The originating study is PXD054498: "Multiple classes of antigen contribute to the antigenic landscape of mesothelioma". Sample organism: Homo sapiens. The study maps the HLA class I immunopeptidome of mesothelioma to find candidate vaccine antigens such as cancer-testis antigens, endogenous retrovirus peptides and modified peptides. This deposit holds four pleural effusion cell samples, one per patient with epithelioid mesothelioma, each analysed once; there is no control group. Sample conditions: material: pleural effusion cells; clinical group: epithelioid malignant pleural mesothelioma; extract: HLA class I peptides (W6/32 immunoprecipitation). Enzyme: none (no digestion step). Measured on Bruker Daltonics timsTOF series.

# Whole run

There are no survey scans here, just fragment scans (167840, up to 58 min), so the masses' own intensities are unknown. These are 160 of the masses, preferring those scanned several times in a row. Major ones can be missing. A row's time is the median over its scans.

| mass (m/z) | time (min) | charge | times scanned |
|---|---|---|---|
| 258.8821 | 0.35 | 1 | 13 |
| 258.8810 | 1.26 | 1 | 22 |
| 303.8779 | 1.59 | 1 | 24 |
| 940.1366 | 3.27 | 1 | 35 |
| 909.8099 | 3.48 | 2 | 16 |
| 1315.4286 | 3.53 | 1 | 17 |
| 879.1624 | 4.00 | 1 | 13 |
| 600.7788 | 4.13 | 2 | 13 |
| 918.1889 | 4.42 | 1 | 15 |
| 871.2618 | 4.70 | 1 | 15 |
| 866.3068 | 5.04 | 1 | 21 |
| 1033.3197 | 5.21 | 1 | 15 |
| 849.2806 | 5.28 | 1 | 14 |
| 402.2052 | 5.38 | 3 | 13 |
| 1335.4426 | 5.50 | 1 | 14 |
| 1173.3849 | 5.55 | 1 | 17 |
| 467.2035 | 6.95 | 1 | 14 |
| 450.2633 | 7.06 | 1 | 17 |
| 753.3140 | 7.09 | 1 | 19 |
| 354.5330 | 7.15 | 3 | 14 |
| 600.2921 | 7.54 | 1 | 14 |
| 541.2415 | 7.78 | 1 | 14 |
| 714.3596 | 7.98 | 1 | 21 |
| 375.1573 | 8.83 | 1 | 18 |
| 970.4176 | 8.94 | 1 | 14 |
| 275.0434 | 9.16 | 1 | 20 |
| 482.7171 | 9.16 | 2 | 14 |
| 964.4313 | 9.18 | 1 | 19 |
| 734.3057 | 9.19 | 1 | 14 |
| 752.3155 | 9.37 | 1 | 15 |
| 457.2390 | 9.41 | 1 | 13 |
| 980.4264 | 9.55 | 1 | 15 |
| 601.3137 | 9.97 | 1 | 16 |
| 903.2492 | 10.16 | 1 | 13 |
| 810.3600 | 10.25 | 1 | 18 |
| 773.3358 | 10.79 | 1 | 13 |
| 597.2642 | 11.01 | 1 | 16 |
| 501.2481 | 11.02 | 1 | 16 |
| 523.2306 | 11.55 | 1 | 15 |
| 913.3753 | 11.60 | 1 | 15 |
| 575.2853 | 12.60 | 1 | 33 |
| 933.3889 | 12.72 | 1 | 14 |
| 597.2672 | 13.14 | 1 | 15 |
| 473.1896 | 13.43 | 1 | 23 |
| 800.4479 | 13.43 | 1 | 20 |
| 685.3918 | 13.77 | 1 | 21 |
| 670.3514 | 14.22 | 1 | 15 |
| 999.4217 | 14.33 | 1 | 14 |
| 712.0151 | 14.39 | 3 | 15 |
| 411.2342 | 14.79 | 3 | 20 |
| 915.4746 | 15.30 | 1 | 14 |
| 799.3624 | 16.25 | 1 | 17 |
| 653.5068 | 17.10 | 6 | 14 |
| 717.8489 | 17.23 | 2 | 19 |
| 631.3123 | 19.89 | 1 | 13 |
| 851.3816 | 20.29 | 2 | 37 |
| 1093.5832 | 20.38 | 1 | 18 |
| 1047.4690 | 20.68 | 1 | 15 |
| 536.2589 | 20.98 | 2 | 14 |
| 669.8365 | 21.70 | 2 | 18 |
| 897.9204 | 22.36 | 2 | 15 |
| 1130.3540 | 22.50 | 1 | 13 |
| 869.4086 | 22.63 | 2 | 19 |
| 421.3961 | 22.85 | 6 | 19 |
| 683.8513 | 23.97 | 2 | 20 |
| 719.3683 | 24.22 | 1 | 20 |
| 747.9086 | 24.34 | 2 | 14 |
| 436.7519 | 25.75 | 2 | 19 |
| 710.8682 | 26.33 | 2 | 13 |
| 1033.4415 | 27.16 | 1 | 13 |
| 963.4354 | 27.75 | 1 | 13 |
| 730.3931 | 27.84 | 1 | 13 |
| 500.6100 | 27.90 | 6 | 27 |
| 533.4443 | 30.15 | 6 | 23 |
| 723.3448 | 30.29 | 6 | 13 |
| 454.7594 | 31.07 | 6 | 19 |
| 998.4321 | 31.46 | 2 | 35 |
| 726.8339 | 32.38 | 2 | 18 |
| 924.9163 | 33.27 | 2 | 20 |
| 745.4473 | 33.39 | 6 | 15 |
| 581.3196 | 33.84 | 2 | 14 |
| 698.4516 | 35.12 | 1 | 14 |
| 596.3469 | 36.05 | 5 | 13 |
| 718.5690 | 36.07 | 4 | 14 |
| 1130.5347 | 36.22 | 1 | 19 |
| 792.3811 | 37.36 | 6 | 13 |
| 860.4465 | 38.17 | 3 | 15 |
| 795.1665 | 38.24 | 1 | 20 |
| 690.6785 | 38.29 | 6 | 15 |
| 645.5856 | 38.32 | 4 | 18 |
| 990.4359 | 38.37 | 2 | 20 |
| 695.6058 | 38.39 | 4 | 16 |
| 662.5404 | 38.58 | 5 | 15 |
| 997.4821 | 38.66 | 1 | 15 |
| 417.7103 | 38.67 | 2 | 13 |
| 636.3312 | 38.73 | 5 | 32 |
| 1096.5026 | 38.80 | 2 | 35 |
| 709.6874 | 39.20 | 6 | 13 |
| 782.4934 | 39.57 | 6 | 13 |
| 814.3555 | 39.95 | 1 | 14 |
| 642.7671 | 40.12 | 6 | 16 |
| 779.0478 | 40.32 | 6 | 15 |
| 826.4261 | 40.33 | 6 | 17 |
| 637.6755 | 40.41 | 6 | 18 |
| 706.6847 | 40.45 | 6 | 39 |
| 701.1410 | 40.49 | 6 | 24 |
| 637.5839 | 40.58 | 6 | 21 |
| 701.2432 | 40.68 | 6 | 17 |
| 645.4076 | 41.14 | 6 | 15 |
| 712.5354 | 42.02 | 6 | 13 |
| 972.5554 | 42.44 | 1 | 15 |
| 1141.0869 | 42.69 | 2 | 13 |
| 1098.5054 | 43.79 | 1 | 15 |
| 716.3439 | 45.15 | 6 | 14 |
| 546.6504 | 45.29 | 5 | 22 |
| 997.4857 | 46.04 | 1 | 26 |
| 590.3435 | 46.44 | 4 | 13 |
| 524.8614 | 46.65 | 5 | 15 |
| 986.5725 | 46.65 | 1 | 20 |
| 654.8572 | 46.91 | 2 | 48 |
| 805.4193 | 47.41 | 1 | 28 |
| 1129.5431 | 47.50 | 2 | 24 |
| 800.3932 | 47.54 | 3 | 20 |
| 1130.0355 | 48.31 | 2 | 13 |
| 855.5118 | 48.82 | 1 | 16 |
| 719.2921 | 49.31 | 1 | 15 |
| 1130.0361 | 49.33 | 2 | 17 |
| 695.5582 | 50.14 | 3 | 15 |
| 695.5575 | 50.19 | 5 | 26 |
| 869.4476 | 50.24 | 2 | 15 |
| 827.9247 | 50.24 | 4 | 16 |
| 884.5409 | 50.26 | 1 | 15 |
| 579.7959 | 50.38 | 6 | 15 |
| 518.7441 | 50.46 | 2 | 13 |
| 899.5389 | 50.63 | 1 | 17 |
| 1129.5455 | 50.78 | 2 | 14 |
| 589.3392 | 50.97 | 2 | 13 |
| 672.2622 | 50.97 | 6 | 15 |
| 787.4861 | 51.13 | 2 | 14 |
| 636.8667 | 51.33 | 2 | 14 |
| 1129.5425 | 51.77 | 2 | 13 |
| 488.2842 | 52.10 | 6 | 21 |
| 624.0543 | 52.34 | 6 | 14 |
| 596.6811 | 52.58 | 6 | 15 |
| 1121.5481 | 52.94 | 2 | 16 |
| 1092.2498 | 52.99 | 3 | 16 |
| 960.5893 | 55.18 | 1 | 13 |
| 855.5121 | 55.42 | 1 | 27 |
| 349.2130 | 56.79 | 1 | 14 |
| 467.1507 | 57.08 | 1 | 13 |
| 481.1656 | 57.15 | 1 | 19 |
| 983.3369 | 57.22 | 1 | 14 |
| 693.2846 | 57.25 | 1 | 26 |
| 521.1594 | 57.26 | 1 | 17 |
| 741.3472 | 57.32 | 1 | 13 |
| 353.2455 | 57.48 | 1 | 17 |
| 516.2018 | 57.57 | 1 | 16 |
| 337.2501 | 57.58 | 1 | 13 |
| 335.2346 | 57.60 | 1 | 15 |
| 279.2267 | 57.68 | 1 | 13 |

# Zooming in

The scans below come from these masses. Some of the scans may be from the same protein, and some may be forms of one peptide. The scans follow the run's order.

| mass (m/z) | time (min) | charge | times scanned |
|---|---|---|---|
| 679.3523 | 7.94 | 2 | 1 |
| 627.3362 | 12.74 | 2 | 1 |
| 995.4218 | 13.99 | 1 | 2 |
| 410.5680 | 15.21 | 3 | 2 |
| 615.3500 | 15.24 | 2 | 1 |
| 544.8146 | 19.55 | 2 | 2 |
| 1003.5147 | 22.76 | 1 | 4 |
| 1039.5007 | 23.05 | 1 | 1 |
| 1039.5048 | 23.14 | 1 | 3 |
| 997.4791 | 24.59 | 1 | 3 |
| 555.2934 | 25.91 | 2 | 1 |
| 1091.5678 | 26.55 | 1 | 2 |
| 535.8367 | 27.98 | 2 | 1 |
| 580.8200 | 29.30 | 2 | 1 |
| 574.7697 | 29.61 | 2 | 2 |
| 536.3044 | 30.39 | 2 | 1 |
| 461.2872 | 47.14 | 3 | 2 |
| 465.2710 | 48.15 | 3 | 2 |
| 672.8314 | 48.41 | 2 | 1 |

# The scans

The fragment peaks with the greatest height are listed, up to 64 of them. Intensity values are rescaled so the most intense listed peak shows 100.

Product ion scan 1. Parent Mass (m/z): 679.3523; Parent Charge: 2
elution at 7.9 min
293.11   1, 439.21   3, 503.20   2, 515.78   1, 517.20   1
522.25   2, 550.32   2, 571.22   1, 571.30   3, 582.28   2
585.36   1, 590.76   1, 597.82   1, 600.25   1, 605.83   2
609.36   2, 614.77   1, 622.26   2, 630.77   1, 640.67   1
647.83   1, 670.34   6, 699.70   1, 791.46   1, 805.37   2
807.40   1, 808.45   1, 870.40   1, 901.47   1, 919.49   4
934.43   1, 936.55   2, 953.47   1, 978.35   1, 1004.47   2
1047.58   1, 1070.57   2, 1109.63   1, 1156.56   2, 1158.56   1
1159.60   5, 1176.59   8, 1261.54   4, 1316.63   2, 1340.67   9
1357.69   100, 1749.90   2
Peak identities:
439.21  y3 +KEY
808.45  y6 +QKI
936.55  y7 +K
919.49  b7
1047.58  b8 +K
605.83  y9-H2O^2+
901.47  b7-H2O
515.78  b8-NH3^2+
1159.60  b9-NH3
1357.69  parent
Top hit: EEYKQKIKEY
Certainty: almost certain

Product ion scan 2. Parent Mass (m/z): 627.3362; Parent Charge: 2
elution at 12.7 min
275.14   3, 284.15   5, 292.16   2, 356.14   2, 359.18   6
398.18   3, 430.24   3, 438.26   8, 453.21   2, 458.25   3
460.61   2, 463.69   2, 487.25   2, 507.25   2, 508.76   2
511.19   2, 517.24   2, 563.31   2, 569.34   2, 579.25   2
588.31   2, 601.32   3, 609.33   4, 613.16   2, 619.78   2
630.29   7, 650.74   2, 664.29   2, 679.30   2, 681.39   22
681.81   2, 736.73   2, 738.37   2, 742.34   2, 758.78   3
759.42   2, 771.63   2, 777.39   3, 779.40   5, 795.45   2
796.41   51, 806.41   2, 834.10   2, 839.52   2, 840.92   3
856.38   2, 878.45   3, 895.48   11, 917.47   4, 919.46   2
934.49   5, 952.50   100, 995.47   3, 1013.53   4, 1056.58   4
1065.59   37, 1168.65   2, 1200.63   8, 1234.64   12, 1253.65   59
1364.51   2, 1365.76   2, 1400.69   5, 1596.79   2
Peak identities:
438.26  y3 +YKK
681.39  y6 +GSV
796.41  y7 +D
895.48  y8 +V
952.50  y9 +G
1065.59  y10 +I
359.18  b4
458.25  b5 +V
630.29  b7 +DG
779.40  y7-NH3
878.45  y8-NH3
934.49  y9-H2O
284.15  b3-H2O
1253.65  parent
292.16  YK internal
Top hit: STIGVDGSVYKK
Certainty: almost certain

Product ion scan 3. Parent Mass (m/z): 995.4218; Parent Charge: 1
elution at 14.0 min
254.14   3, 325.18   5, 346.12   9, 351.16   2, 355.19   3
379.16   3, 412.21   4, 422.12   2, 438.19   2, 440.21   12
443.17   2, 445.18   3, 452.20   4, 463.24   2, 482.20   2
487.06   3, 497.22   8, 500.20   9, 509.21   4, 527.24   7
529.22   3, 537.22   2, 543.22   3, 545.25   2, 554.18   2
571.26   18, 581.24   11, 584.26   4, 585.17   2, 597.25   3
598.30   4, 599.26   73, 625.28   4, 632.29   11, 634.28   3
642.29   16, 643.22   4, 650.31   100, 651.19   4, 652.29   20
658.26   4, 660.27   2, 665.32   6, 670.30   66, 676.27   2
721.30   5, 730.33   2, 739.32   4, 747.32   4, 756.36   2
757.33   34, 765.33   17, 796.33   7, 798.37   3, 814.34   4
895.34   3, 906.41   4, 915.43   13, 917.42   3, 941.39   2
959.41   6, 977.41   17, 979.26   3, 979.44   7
Peak identities:
650.31  y7
765.33  y8 +D
346.12  b3 +TED
443.17  b4 +P
500.20  b5 +G
599.26  b6 +V
670.30  b7 +A
757.33  b8 +S
814.34  b9 +G
379.16  y4-H2O
632.29  y7-H2O
747.32  y8-H2O
482.20  b5-H2O
581.24  b6-H2O
652.29  b7-H2O
739.32  b8-H2O
796.33  b9-H2O
571.26  a6
977.41  parent-H2O
254.14  PGV internal
325.18  PGVA internal
412.21  PGVAS internal
Top hit: TEDPGVASGY
Certainty: almost certain

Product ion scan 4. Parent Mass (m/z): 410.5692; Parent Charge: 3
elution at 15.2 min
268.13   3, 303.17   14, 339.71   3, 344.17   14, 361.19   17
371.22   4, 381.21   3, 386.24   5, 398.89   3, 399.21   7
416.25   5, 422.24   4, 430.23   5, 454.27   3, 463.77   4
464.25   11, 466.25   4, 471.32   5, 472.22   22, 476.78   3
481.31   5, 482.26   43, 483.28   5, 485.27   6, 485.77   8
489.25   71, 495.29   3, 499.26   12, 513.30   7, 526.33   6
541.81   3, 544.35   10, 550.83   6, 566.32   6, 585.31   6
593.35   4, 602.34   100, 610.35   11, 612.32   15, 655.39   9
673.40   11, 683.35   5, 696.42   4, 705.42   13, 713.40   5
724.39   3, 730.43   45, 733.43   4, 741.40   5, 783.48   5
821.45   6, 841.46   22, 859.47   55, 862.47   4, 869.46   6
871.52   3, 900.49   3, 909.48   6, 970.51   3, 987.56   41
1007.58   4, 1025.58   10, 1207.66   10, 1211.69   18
Peak identities:
361.19  y2 +RW
489.25  y3 +Q
602.34  y4 +I
730.43  y5 +K
859.47  y6 +E
987.56  y7 +K
550.83  y8^2+ +L
371.22  b3 +ELK
1025.58  b8
513.30  b8^2+
344.17  y2-NH3
472.22  y3-NH3
585.31  y4-NH3
713.40  y5-NH3
841.46  y6-H2O
485.77  y7-NH3^2+
482.26  b4-H2O
610.35  b5-H2O
1007.58  b8-H2O
386.24  KEK internal
Top hit: ELKEKIQRW
Certainty: almost certain

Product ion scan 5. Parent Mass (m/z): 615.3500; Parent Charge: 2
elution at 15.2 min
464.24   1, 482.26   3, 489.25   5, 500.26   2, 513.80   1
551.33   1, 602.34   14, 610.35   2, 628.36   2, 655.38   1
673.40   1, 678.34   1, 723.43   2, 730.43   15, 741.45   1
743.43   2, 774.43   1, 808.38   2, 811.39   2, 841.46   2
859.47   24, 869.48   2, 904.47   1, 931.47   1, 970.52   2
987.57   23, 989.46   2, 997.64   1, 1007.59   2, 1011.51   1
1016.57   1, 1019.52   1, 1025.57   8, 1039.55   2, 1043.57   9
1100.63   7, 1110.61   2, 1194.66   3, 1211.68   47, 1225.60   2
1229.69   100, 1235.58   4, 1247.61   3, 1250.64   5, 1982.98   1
The same neutral mass as scan 4, in a different charge state and at about the same time. Shared peaks include that scan's b8, y3, y4, y5, y6 and y7.
Peak identities:
489.25  y3 +QRW
602.34  y4 +I
730.43  y5 +K
859.47  y6 +E
987.57  y7 +K
1100.63  y8 +L
500.26  b4
628.36  b5 +K
741.45  b6 +I
869.48  b7 +Q
1025.57  b8 +R
841.46  y6-H2O
970.52  y7-NH3
482.26  b4-H2O
610.35  b5-H2O
723.43  b6-H2O
1007.59  b8-H2O
1229.69  parent
Top hit: ELKEKIQRW
Certainty: almost certain

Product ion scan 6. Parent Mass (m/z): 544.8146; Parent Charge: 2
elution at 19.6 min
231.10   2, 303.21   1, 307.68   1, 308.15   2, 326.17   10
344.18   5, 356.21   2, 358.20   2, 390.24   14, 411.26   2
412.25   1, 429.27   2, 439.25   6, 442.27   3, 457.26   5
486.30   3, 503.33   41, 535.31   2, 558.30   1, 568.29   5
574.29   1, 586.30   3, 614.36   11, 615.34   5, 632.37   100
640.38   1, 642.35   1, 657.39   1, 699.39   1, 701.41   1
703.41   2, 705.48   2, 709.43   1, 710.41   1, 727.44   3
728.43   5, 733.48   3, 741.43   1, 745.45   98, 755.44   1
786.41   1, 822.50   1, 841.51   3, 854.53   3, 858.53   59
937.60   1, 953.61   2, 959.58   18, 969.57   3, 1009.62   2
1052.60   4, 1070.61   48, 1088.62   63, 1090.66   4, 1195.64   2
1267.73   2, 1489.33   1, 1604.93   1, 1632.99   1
Peak identities:
303.21  y2 +KR
390.24  y3 +S
503.33  y4 +I
632.37  y5 +E
745.45  y6 +L
858.53  y7 +L
959.58  y8 +T
231.10  b2 +ET
344.18  b3 +L
457.26  b4 +L
586.30  b5 +E
699.39  b6 +I
786.41  b7 +S
486.30  y4-NH3
614.36  y5-H2O
615.34  y5-NH3
307.68  y5-H2O^2+
727.44  y6-H2O
728.43  y6-NH3
841.51  y7-NH3
326.17  b3-H2O
439.25  b4-H2O
568.29  b5-H2O
429.27  a4
558.30  a5
1088.62  parent
356.21  LLE internal
Top hit: ETLLEISKR
Certainty: almost certain

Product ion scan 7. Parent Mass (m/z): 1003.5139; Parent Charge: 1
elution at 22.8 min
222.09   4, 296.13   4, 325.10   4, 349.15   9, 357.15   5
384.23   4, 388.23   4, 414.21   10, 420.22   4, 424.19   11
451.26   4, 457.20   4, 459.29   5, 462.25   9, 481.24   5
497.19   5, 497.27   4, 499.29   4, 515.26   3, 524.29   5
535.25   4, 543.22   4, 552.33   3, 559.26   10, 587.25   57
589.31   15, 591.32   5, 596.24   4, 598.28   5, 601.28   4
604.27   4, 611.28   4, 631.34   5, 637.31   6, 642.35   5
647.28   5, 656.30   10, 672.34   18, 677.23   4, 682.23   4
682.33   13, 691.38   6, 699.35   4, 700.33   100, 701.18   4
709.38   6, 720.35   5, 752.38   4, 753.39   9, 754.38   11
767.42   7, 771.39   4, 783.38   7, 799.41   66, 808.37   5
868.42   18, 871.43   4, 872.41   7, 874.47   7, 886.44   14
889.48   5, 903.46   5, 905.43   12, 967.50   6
Peak identities:
296.13  b3 +THG
424.19  b4 +Q
587.25  b5 +Y
700.33  b6 +I
799.41  b7 +V
886.44  b8 +S
691.38  y6-NH3
682.33  b6-H2O
868.42  b8-H2O
559.26  a5
672.34  a6
349.15  GQY internal
Top hit: THGQYIVSV
Certainty: highly likely

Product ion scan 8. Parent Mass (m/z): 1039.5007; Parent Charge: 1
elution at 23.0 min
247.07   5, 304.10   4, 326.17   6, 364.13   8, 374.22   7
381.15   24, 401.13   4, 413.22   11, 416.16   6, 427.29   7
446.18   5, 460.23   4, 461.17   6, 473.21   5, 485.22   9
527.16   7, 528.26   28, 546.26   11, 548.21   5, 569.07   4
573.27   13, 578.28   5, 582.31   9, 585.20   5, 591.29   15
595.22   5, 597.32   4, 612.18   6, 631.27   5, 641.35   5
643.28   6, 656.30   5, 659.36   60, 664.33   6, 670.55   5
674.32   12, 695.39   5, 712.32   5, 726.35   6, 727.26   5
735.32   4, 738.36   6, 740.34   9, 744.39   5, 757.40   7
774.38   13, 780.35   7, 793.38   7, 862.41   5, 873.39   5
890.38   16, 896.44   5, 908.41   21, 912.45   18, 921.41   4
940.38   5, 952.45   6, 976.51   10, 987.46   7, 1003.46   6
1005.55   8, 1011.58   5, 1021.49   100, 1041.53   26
Peak identities:
659.36  y6
774.38  y7 +D
381.15  b3 +QHD
591.29  b5 +PL
793.38  b7 +TT
908.41  b8 +D
641.35  y6-H2O
461.17  b4-NH3
573.27  b5-H2O
674.32  b6-H2O
890.38  b8-H2O
1021.49  parent-H2O
326.17  DPL internal
528.26  PLTTD internal
Top hit: QHDPLTTDL
Certainty: almost certain

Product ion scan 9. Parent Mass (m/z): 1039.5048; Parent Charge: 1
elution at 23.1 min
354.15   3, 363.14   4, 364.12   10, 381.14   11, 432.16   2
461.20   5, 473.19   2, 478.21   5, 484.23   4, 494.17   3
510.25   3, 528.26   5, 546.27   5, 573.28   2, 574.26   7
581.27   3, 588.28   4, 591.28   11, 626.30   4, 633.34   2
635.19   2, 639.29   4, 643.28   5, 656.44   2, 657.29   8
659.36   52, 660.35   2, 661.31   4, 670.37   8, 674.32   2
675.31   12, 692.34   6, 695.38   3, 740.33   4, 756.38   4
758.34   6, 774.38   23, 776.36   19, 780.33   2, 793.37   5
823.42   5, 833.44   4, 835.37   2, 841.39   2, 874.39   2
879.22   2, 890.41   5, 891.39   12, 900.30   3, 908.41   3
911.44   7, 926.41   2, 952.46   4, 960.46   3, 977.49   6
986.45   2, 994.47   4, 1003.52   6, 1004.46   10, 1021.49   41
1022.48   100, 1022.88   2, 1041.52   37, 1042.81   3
The same precursor as scan 8 and at about the same time. Shared peaks include scan 8's b3, b5, b7, b8, y6 and y7.
Peak identities:
659.36  y6
774.38  y7 +D
911.44  y8 +H
381.14  b3 +QHD
478.21  b4 +P
591.28  b5 +L
692.34  b6 +T
793.37  b7 +T
908.41  b8 +D
756.38  y7-H2O
573.28  b5-H2O
574.26  b5-NH3
674.32  b6-H2O
675.31  b6-NH3
776.36  b7-NH3
890.41  b8-H2O
891.39  b8-NH3
1021.49  parent-H2O
1022.48  parent-NH3
528.26  PLTTD internal
660.35  y6 isotope
Top hit: QHDPLTTDL
Certainty: almost certain

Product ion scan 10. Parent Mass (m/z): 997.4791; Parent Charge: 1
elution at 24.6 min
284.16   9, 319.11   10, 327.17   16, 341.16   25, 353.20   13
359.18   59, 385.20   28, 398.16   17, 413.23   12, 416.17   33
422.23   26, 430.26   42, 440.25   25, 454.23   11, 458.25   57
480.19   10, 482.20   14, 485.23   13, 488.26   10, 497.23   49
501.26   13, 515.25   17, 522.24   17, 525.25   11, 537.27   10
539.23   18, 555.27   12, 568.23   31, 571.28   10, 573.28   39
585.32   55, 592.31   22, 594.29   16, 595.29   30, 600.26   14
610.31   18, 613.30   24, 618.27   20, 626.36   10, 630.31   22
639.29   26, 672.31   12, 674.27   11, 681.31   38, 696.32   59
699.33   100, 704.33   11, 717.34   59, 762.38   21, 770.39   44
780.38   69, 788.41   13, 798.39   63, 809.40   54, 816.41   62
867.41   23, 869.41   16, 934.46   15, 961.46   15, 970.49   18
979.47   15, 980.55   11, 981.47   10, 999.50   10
Compared with scan 2, this peptide measures about 256.19 Da lighter. Shared peaks include that scan's b4 and b5. Shifted by that mass: scan 2's y8 to 639.29 (y6 here), y9 to 696.32 (y7 here), y10 to 809.40 (y8 here).
Peak identities:
639.29  y6
696.32  y7 +G
809.40  y8 +I
359.18  b4
458.25  b5 +V
573.28  b6 +D
630.31  b7 +G
717.34  b8 +S
816.41  b9 +V
440.25  b5-H2O
555.27  b6-H2O
699.33  b8-H2O
798.39  b9-H2O
430.26  a5
788.41  a9
979.47  parent-H2O
385.20  IGVD internal
Top hit: STIGVDGSVY
Certainty: almost certain

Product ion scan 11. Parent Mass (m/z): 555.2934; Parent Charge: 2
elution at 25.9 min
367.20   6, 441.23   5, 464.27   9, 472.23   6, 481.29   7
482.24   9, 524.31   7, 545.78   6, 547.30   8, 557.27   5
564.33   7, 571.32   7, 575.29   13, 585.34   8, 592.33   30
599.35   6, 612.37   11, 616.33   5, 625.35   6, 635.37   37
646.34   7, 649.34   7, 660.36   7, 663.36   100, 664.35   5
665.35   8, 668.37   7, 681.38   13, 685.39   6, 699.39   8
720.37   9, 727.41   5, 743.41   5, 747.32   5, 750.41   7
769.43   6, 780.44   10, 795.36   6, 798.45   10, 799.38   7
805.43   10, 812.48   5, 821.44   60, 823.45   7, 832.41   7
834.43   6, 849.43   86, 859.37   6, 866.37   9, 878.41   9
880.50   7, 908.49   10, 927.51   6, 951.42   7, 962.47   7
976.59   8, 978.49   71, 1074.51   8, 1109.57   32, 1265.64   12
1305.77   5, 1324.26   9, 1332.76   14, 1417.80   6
Peak identities:
464.27  b4
592.33  b5 +Q
663.36  b6 +A
849.43  b7 +W
978.49  b8 +E
799.38  y7-NH3
575.29  b5-NH3
832.41  b7-NH3
564.33  a5
635.37  a6
821.44  a7
1109.57  parent
Top hit: HRVAQAWEL
Certainty: almost certain

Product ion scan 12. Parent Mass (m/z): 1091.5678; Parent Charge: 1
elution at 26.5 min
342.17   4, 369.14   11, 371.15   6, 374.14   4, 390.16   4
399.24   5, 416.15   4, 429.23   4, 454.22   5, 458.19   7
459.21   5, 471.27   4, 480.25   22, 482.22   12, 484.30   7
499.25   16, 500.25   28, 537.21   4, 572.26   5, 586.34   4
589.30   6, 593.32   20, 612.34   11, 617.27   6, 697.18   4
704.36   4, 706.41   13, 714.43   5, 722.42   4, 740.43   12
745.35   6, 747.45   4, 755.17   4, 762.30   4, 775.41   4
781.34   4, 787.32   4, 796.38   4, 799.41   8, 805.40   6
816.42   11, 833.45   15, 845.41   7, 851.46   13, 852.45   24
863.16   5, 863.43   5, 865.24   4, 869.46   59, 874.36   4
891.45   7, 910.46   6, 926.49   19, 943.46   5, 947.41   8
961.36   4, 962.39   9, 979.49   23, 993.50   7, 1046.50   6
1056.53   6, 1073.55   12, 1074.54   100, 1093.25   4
Peak identities:
480.25  y4
593.32  y5 +L
706.41  y6 +L
499.25  b4
612.34  b5 +L
740.43  b6 +K
869.46  b7 +E
926.49  b8 +G
482.22  b4-NH3
722.42  b6-H2O
851.46  b7-H2O
852.45  b7-NH3
1073.55  parent-H2O
1074.54  parent-NH3
Top hit: QEQLLKEGF
Certainty: almost certain

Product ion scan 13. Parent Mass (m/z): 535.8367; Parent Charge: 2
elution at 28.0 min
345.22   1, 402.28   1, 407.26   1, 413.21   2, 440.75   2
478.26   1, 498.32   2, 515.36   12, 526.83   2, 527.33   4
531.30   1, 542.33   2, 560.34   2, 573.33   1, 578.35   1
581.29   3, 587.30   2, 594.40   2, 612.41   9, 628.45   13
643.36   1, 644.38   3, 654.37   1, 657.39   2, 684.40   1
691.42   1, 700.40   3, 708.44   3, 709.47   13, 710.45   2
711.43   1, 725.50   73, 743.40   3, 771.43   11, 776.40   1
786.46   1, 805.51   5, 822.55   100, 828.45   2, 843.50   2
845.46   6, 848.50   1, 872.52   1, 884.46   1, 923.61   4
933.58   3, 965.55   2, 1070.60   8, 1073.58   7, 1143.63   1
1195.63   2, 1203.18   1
Peak identities:
515.36  y4
628.45  y5 +I
725.50  y6 +P
822.55  y7 +P
526.83  parent-H2O^2+
527.33  parent-NH3^2+
407.26  PPIV internal
594.40  PIVKR internal
Top hit: FTPPIVKRL
Certainty: almost certain

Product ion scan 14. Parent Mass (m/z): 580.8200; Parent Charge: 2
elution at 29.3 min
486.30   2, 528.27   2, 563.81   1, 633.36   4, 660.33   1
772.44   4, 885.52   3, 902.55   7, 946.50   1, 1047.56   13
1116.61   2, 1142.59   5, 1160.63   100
Peak identities: nothing assigned
Top hit: not identified

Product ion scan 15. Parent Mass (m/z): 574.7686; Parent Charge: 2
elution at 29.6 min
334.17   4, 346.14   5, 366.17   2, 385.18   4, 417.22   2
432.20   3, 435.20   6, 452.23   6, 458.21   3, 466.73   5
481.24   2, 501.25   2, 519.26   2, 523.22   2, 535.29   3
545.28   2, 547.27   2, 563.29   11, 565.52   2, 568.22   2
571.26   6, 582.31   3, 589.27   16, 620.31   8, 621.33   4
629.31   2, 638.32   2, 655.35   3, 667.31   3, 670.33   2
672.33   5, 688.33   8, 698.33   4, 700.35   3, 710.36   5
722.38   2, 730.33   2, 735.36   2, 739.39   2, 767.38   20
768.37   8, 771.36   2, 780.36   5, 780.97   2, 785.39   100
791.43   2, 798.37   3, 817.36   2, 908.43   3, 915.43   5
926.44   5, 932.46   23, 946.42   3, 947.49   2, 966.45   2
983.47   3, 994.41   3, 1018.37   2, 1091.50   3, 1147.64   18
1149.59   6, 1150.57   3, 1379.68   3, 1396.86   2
Peak identities:
589.27  y5
688.33  y6 +V
785.39  y7 +P
932.46  y8 +F
466.73  y8^2+
798.37  b7
926.44  b8 +Q
571.26  y5-H2O
670.33  y6-H2O
767.38  y7-H2O
768.37  y7-NH3
915.43  y8-NH3
458.21  y8-NH3^2+
346.14  b3-H2O
780.36  b7-H2O
908.43  b8-H2O
481.24  FPVH internal
563.29  PVHTQ internal
620.31  PVHTQG internal
Top hit: DTFPVHTQGF
Certainty: almost certain

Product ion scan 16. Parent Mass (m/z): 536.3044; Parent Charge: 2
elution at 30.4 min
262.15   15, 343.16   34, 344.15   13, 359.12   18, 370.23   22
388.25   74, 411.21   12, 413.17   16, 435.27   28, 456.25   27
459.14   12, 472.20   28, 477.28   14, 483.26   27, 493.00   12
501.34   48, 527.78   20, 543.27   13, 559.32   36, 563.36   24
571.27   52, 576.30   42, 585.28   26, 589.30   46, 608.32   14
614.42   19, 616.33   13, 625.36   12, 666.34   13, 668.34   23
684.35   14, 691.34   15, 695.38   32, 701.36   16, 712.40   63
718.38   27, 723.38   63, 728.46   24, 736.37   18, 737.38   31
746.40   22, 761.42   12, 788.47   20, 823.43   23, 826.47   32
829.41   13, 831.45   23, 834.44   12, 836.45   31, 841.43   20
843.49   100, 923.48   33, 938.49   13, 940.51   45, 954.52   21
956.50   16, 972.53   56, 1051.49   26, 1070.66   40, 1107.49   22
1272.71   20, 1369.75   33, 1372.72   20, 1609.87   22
Peak identities:
388.25  y3 +KQL
501.34  y4 +I
614.42  y5 +L
728.46  y6 +N
843.49  y7 +D
972.53  y8 +E
571.27  b5
684.35  b6 +I
940.51  b8 +KQ
826.47  y7-NH3
954.52  y8-H2O
666.34  b6-H2O
923.48  b8-NH3
543.27  a5
527.78  parent-NH3^2+
343.16  DNL internal
359.12  EDN internal
472.20  EDNL internal
Top hit: VEDNLIKQL
Certainty: almost certain

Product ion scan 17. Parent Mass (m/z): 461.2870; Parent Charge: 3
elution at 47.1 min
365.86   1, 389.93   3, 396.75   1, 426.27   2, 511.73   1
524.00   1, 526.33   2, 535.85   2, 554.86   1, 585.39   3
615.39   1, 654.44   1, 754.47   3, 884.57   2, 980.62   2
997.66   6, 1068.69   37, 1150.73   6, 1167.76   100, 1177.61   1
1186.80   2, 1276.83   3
Peak identities:
615.39  y5
884.57  y7 +IR
997.66  y8 +L
1068.69  y9 +A
1167.76  y10 +V
389.93  y10^3+
754.47  y6-NH3
980.62  y8-NH3
526.33  y9-NH3^2+
1150.73  y10-NH3
Top hit: DVVALIRKAIQR
Certainty: highly likely

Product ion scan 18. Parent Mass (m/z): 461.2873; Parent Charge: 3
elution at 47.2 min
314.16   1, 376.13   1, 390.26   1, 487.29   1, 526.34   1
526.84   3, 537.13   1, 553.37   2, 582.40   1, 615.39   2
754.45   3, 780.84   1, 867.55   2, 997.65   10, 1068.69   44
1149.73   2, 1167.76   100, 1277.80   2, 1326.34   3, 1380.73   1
Same precursor as scan 17 and at about the same time. Recurring here: that scan's y5, y8, y9 and y10.
Peak identities:
487.29  y4
615.39  y5 +K
997.65  y8 +LIR
1068.69  y9 +A
1167.76  y10 +V
314.16  b3 +DVV
754.45  y6-NH3
526.34  y9-NH3^2+
Top hit: DVVALIRKAIQR
Certainty: highly likely

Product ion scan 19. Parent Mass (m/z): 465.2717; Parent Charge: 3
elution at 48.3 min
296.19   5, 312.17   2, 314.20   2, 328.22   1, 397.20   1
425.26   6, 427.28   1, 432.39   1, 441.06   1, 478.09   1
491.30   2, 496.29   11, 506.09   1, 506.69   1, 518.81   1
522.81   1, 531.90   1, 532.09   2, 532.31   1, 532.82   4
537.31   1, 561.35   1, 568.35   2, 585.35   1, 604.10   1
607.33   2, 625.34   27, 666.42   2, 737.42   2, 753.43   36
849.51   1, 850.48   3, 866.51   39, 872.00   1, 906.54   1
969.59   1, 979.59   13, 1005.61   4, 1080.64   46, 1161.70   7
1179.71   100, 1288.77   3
Peak identities:
312.17  y2 +HR
425.26  y3 +I
496.29  y4 +A
625.34  y5 +E
753.43  y6 +K
866.51  y7 +L
979.59  y8 +L
1080.64  y9 +T
1179.71  y10 +V
607.33  y5-H2O
532.31  y9-NH3^2+
1161.70  y10-H2O
397.20  b4-H2O
532.82  b10-H2O^2+
328.22  TLL internal
427.28  VTLL internal
Top hit: DVVTLLKEAIHR
Certainty: almost certain

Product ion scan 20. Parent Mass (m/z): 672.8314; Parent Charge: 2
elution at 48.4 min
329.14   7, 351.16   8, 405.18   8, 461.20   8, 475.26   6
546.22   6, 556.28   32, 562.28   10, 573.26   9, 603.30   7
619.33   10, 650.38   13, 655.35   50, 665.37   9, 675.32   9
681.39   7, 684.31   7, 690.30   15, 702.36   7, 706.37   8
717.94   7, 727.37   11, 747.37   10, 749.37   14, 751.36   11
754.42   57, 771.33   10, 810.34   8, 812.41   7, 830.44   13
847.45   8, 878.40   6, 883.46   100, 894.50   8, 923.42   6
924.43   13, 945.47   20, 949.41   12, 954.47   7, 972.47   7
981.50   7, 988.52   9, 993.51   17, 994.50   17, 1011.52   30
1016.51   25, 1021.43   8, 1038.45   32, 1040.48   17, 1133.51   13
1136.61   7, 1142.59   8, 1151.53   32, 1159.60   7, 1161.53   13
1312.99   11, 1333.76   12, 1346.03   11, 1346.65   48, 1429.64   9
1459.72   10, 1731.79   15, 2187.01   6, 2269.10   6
Peak identities:
329.14  y2 +FY
556.28  y4 +RA
655.35  y5 +V
754.42  y6 +V
883.46  y7 +E
1011.52  y8 +Q
690.30  b6
945.47  b8 +VR
1016.51  b9 +A
993.51  y8-H2O
994.50  y8-NH3
988.52  a9
405.18  EFQ internal
Top hit: GEFQEVVRAFY
Certainty: almost certain

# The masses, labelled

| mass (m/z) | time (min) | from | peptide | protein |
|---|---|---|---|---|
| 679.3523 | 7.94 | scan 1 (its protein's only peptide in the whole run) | EEYKQKIKEY | UBE2H (rests on one peptide) |
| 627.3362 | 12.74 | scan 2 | STIGVDGSVYKK | HK2 |
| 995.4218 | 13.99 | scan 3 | TEDPGVASGY | CSF2RB |
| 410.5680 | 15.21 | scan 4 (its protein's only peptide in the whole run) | ELKEKIQRW | UBE4A (rests on one peptide) |
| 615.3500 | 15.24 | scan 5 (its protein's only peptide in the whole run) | ELKEKIQRW | UBE4A (rests on one peptide) |
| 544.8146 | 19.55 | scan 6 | ETLLEISKR | HK2 |
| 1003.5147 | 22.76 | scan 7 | THGQYIVSV | CSF2RB |
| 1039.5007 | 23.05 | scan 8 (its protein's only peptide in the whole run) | QHDPLTTDL | CXXC1 (rests on one peptide) |
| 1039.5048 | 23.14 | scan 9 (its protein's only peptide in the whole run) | QHDPLTTDL | CXXC1 (rests on one peptide) |
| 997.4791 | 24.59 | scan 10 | STIGVDGSVY | HK2 |
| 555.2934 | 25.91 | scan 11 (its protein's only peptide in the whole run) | HRVAQAWEL | SMPD2 (rests on one peptide) |
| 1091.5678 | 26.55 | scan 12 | QEQLLKEGF | GBP1 |
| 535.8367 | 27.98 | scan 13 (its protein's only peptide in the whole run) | FTPPIVKRL | SMAD3 (rests on one peptide) |
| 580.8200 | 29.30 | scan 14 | not assigned | - |
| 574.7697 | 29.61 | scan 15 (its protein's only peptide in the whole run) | DTFPVHTQGF | PLPPR2 (rests on one peptide) |
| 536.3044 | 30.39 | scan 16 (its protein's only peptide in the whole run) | VEDNLIKQL | PIGO (rests on one peptide) |
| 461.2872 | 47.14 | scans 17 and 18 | DVVALIRKAIQR | HK2 |
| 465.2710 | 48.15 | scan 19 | DVVTLLKEAIHR | HK2 |
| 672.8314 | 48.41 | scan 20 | GEFQEVVRAFY | PARP10 |

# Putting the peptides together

- Scans 2, 6, 10, 17, 18 and 19: 5 peptides of Hexokinase-2 (HK2, P52789). These scans cover residues 34-42, 184-195, 408-419 and 632-643 of its 917 residues.
- Scans 3 and 7: 2 peptides of Cytokine receptor common subunit beta (CSF2RB, P32927). These scans cover residues 315-323 and 702-711 of its 897 residues.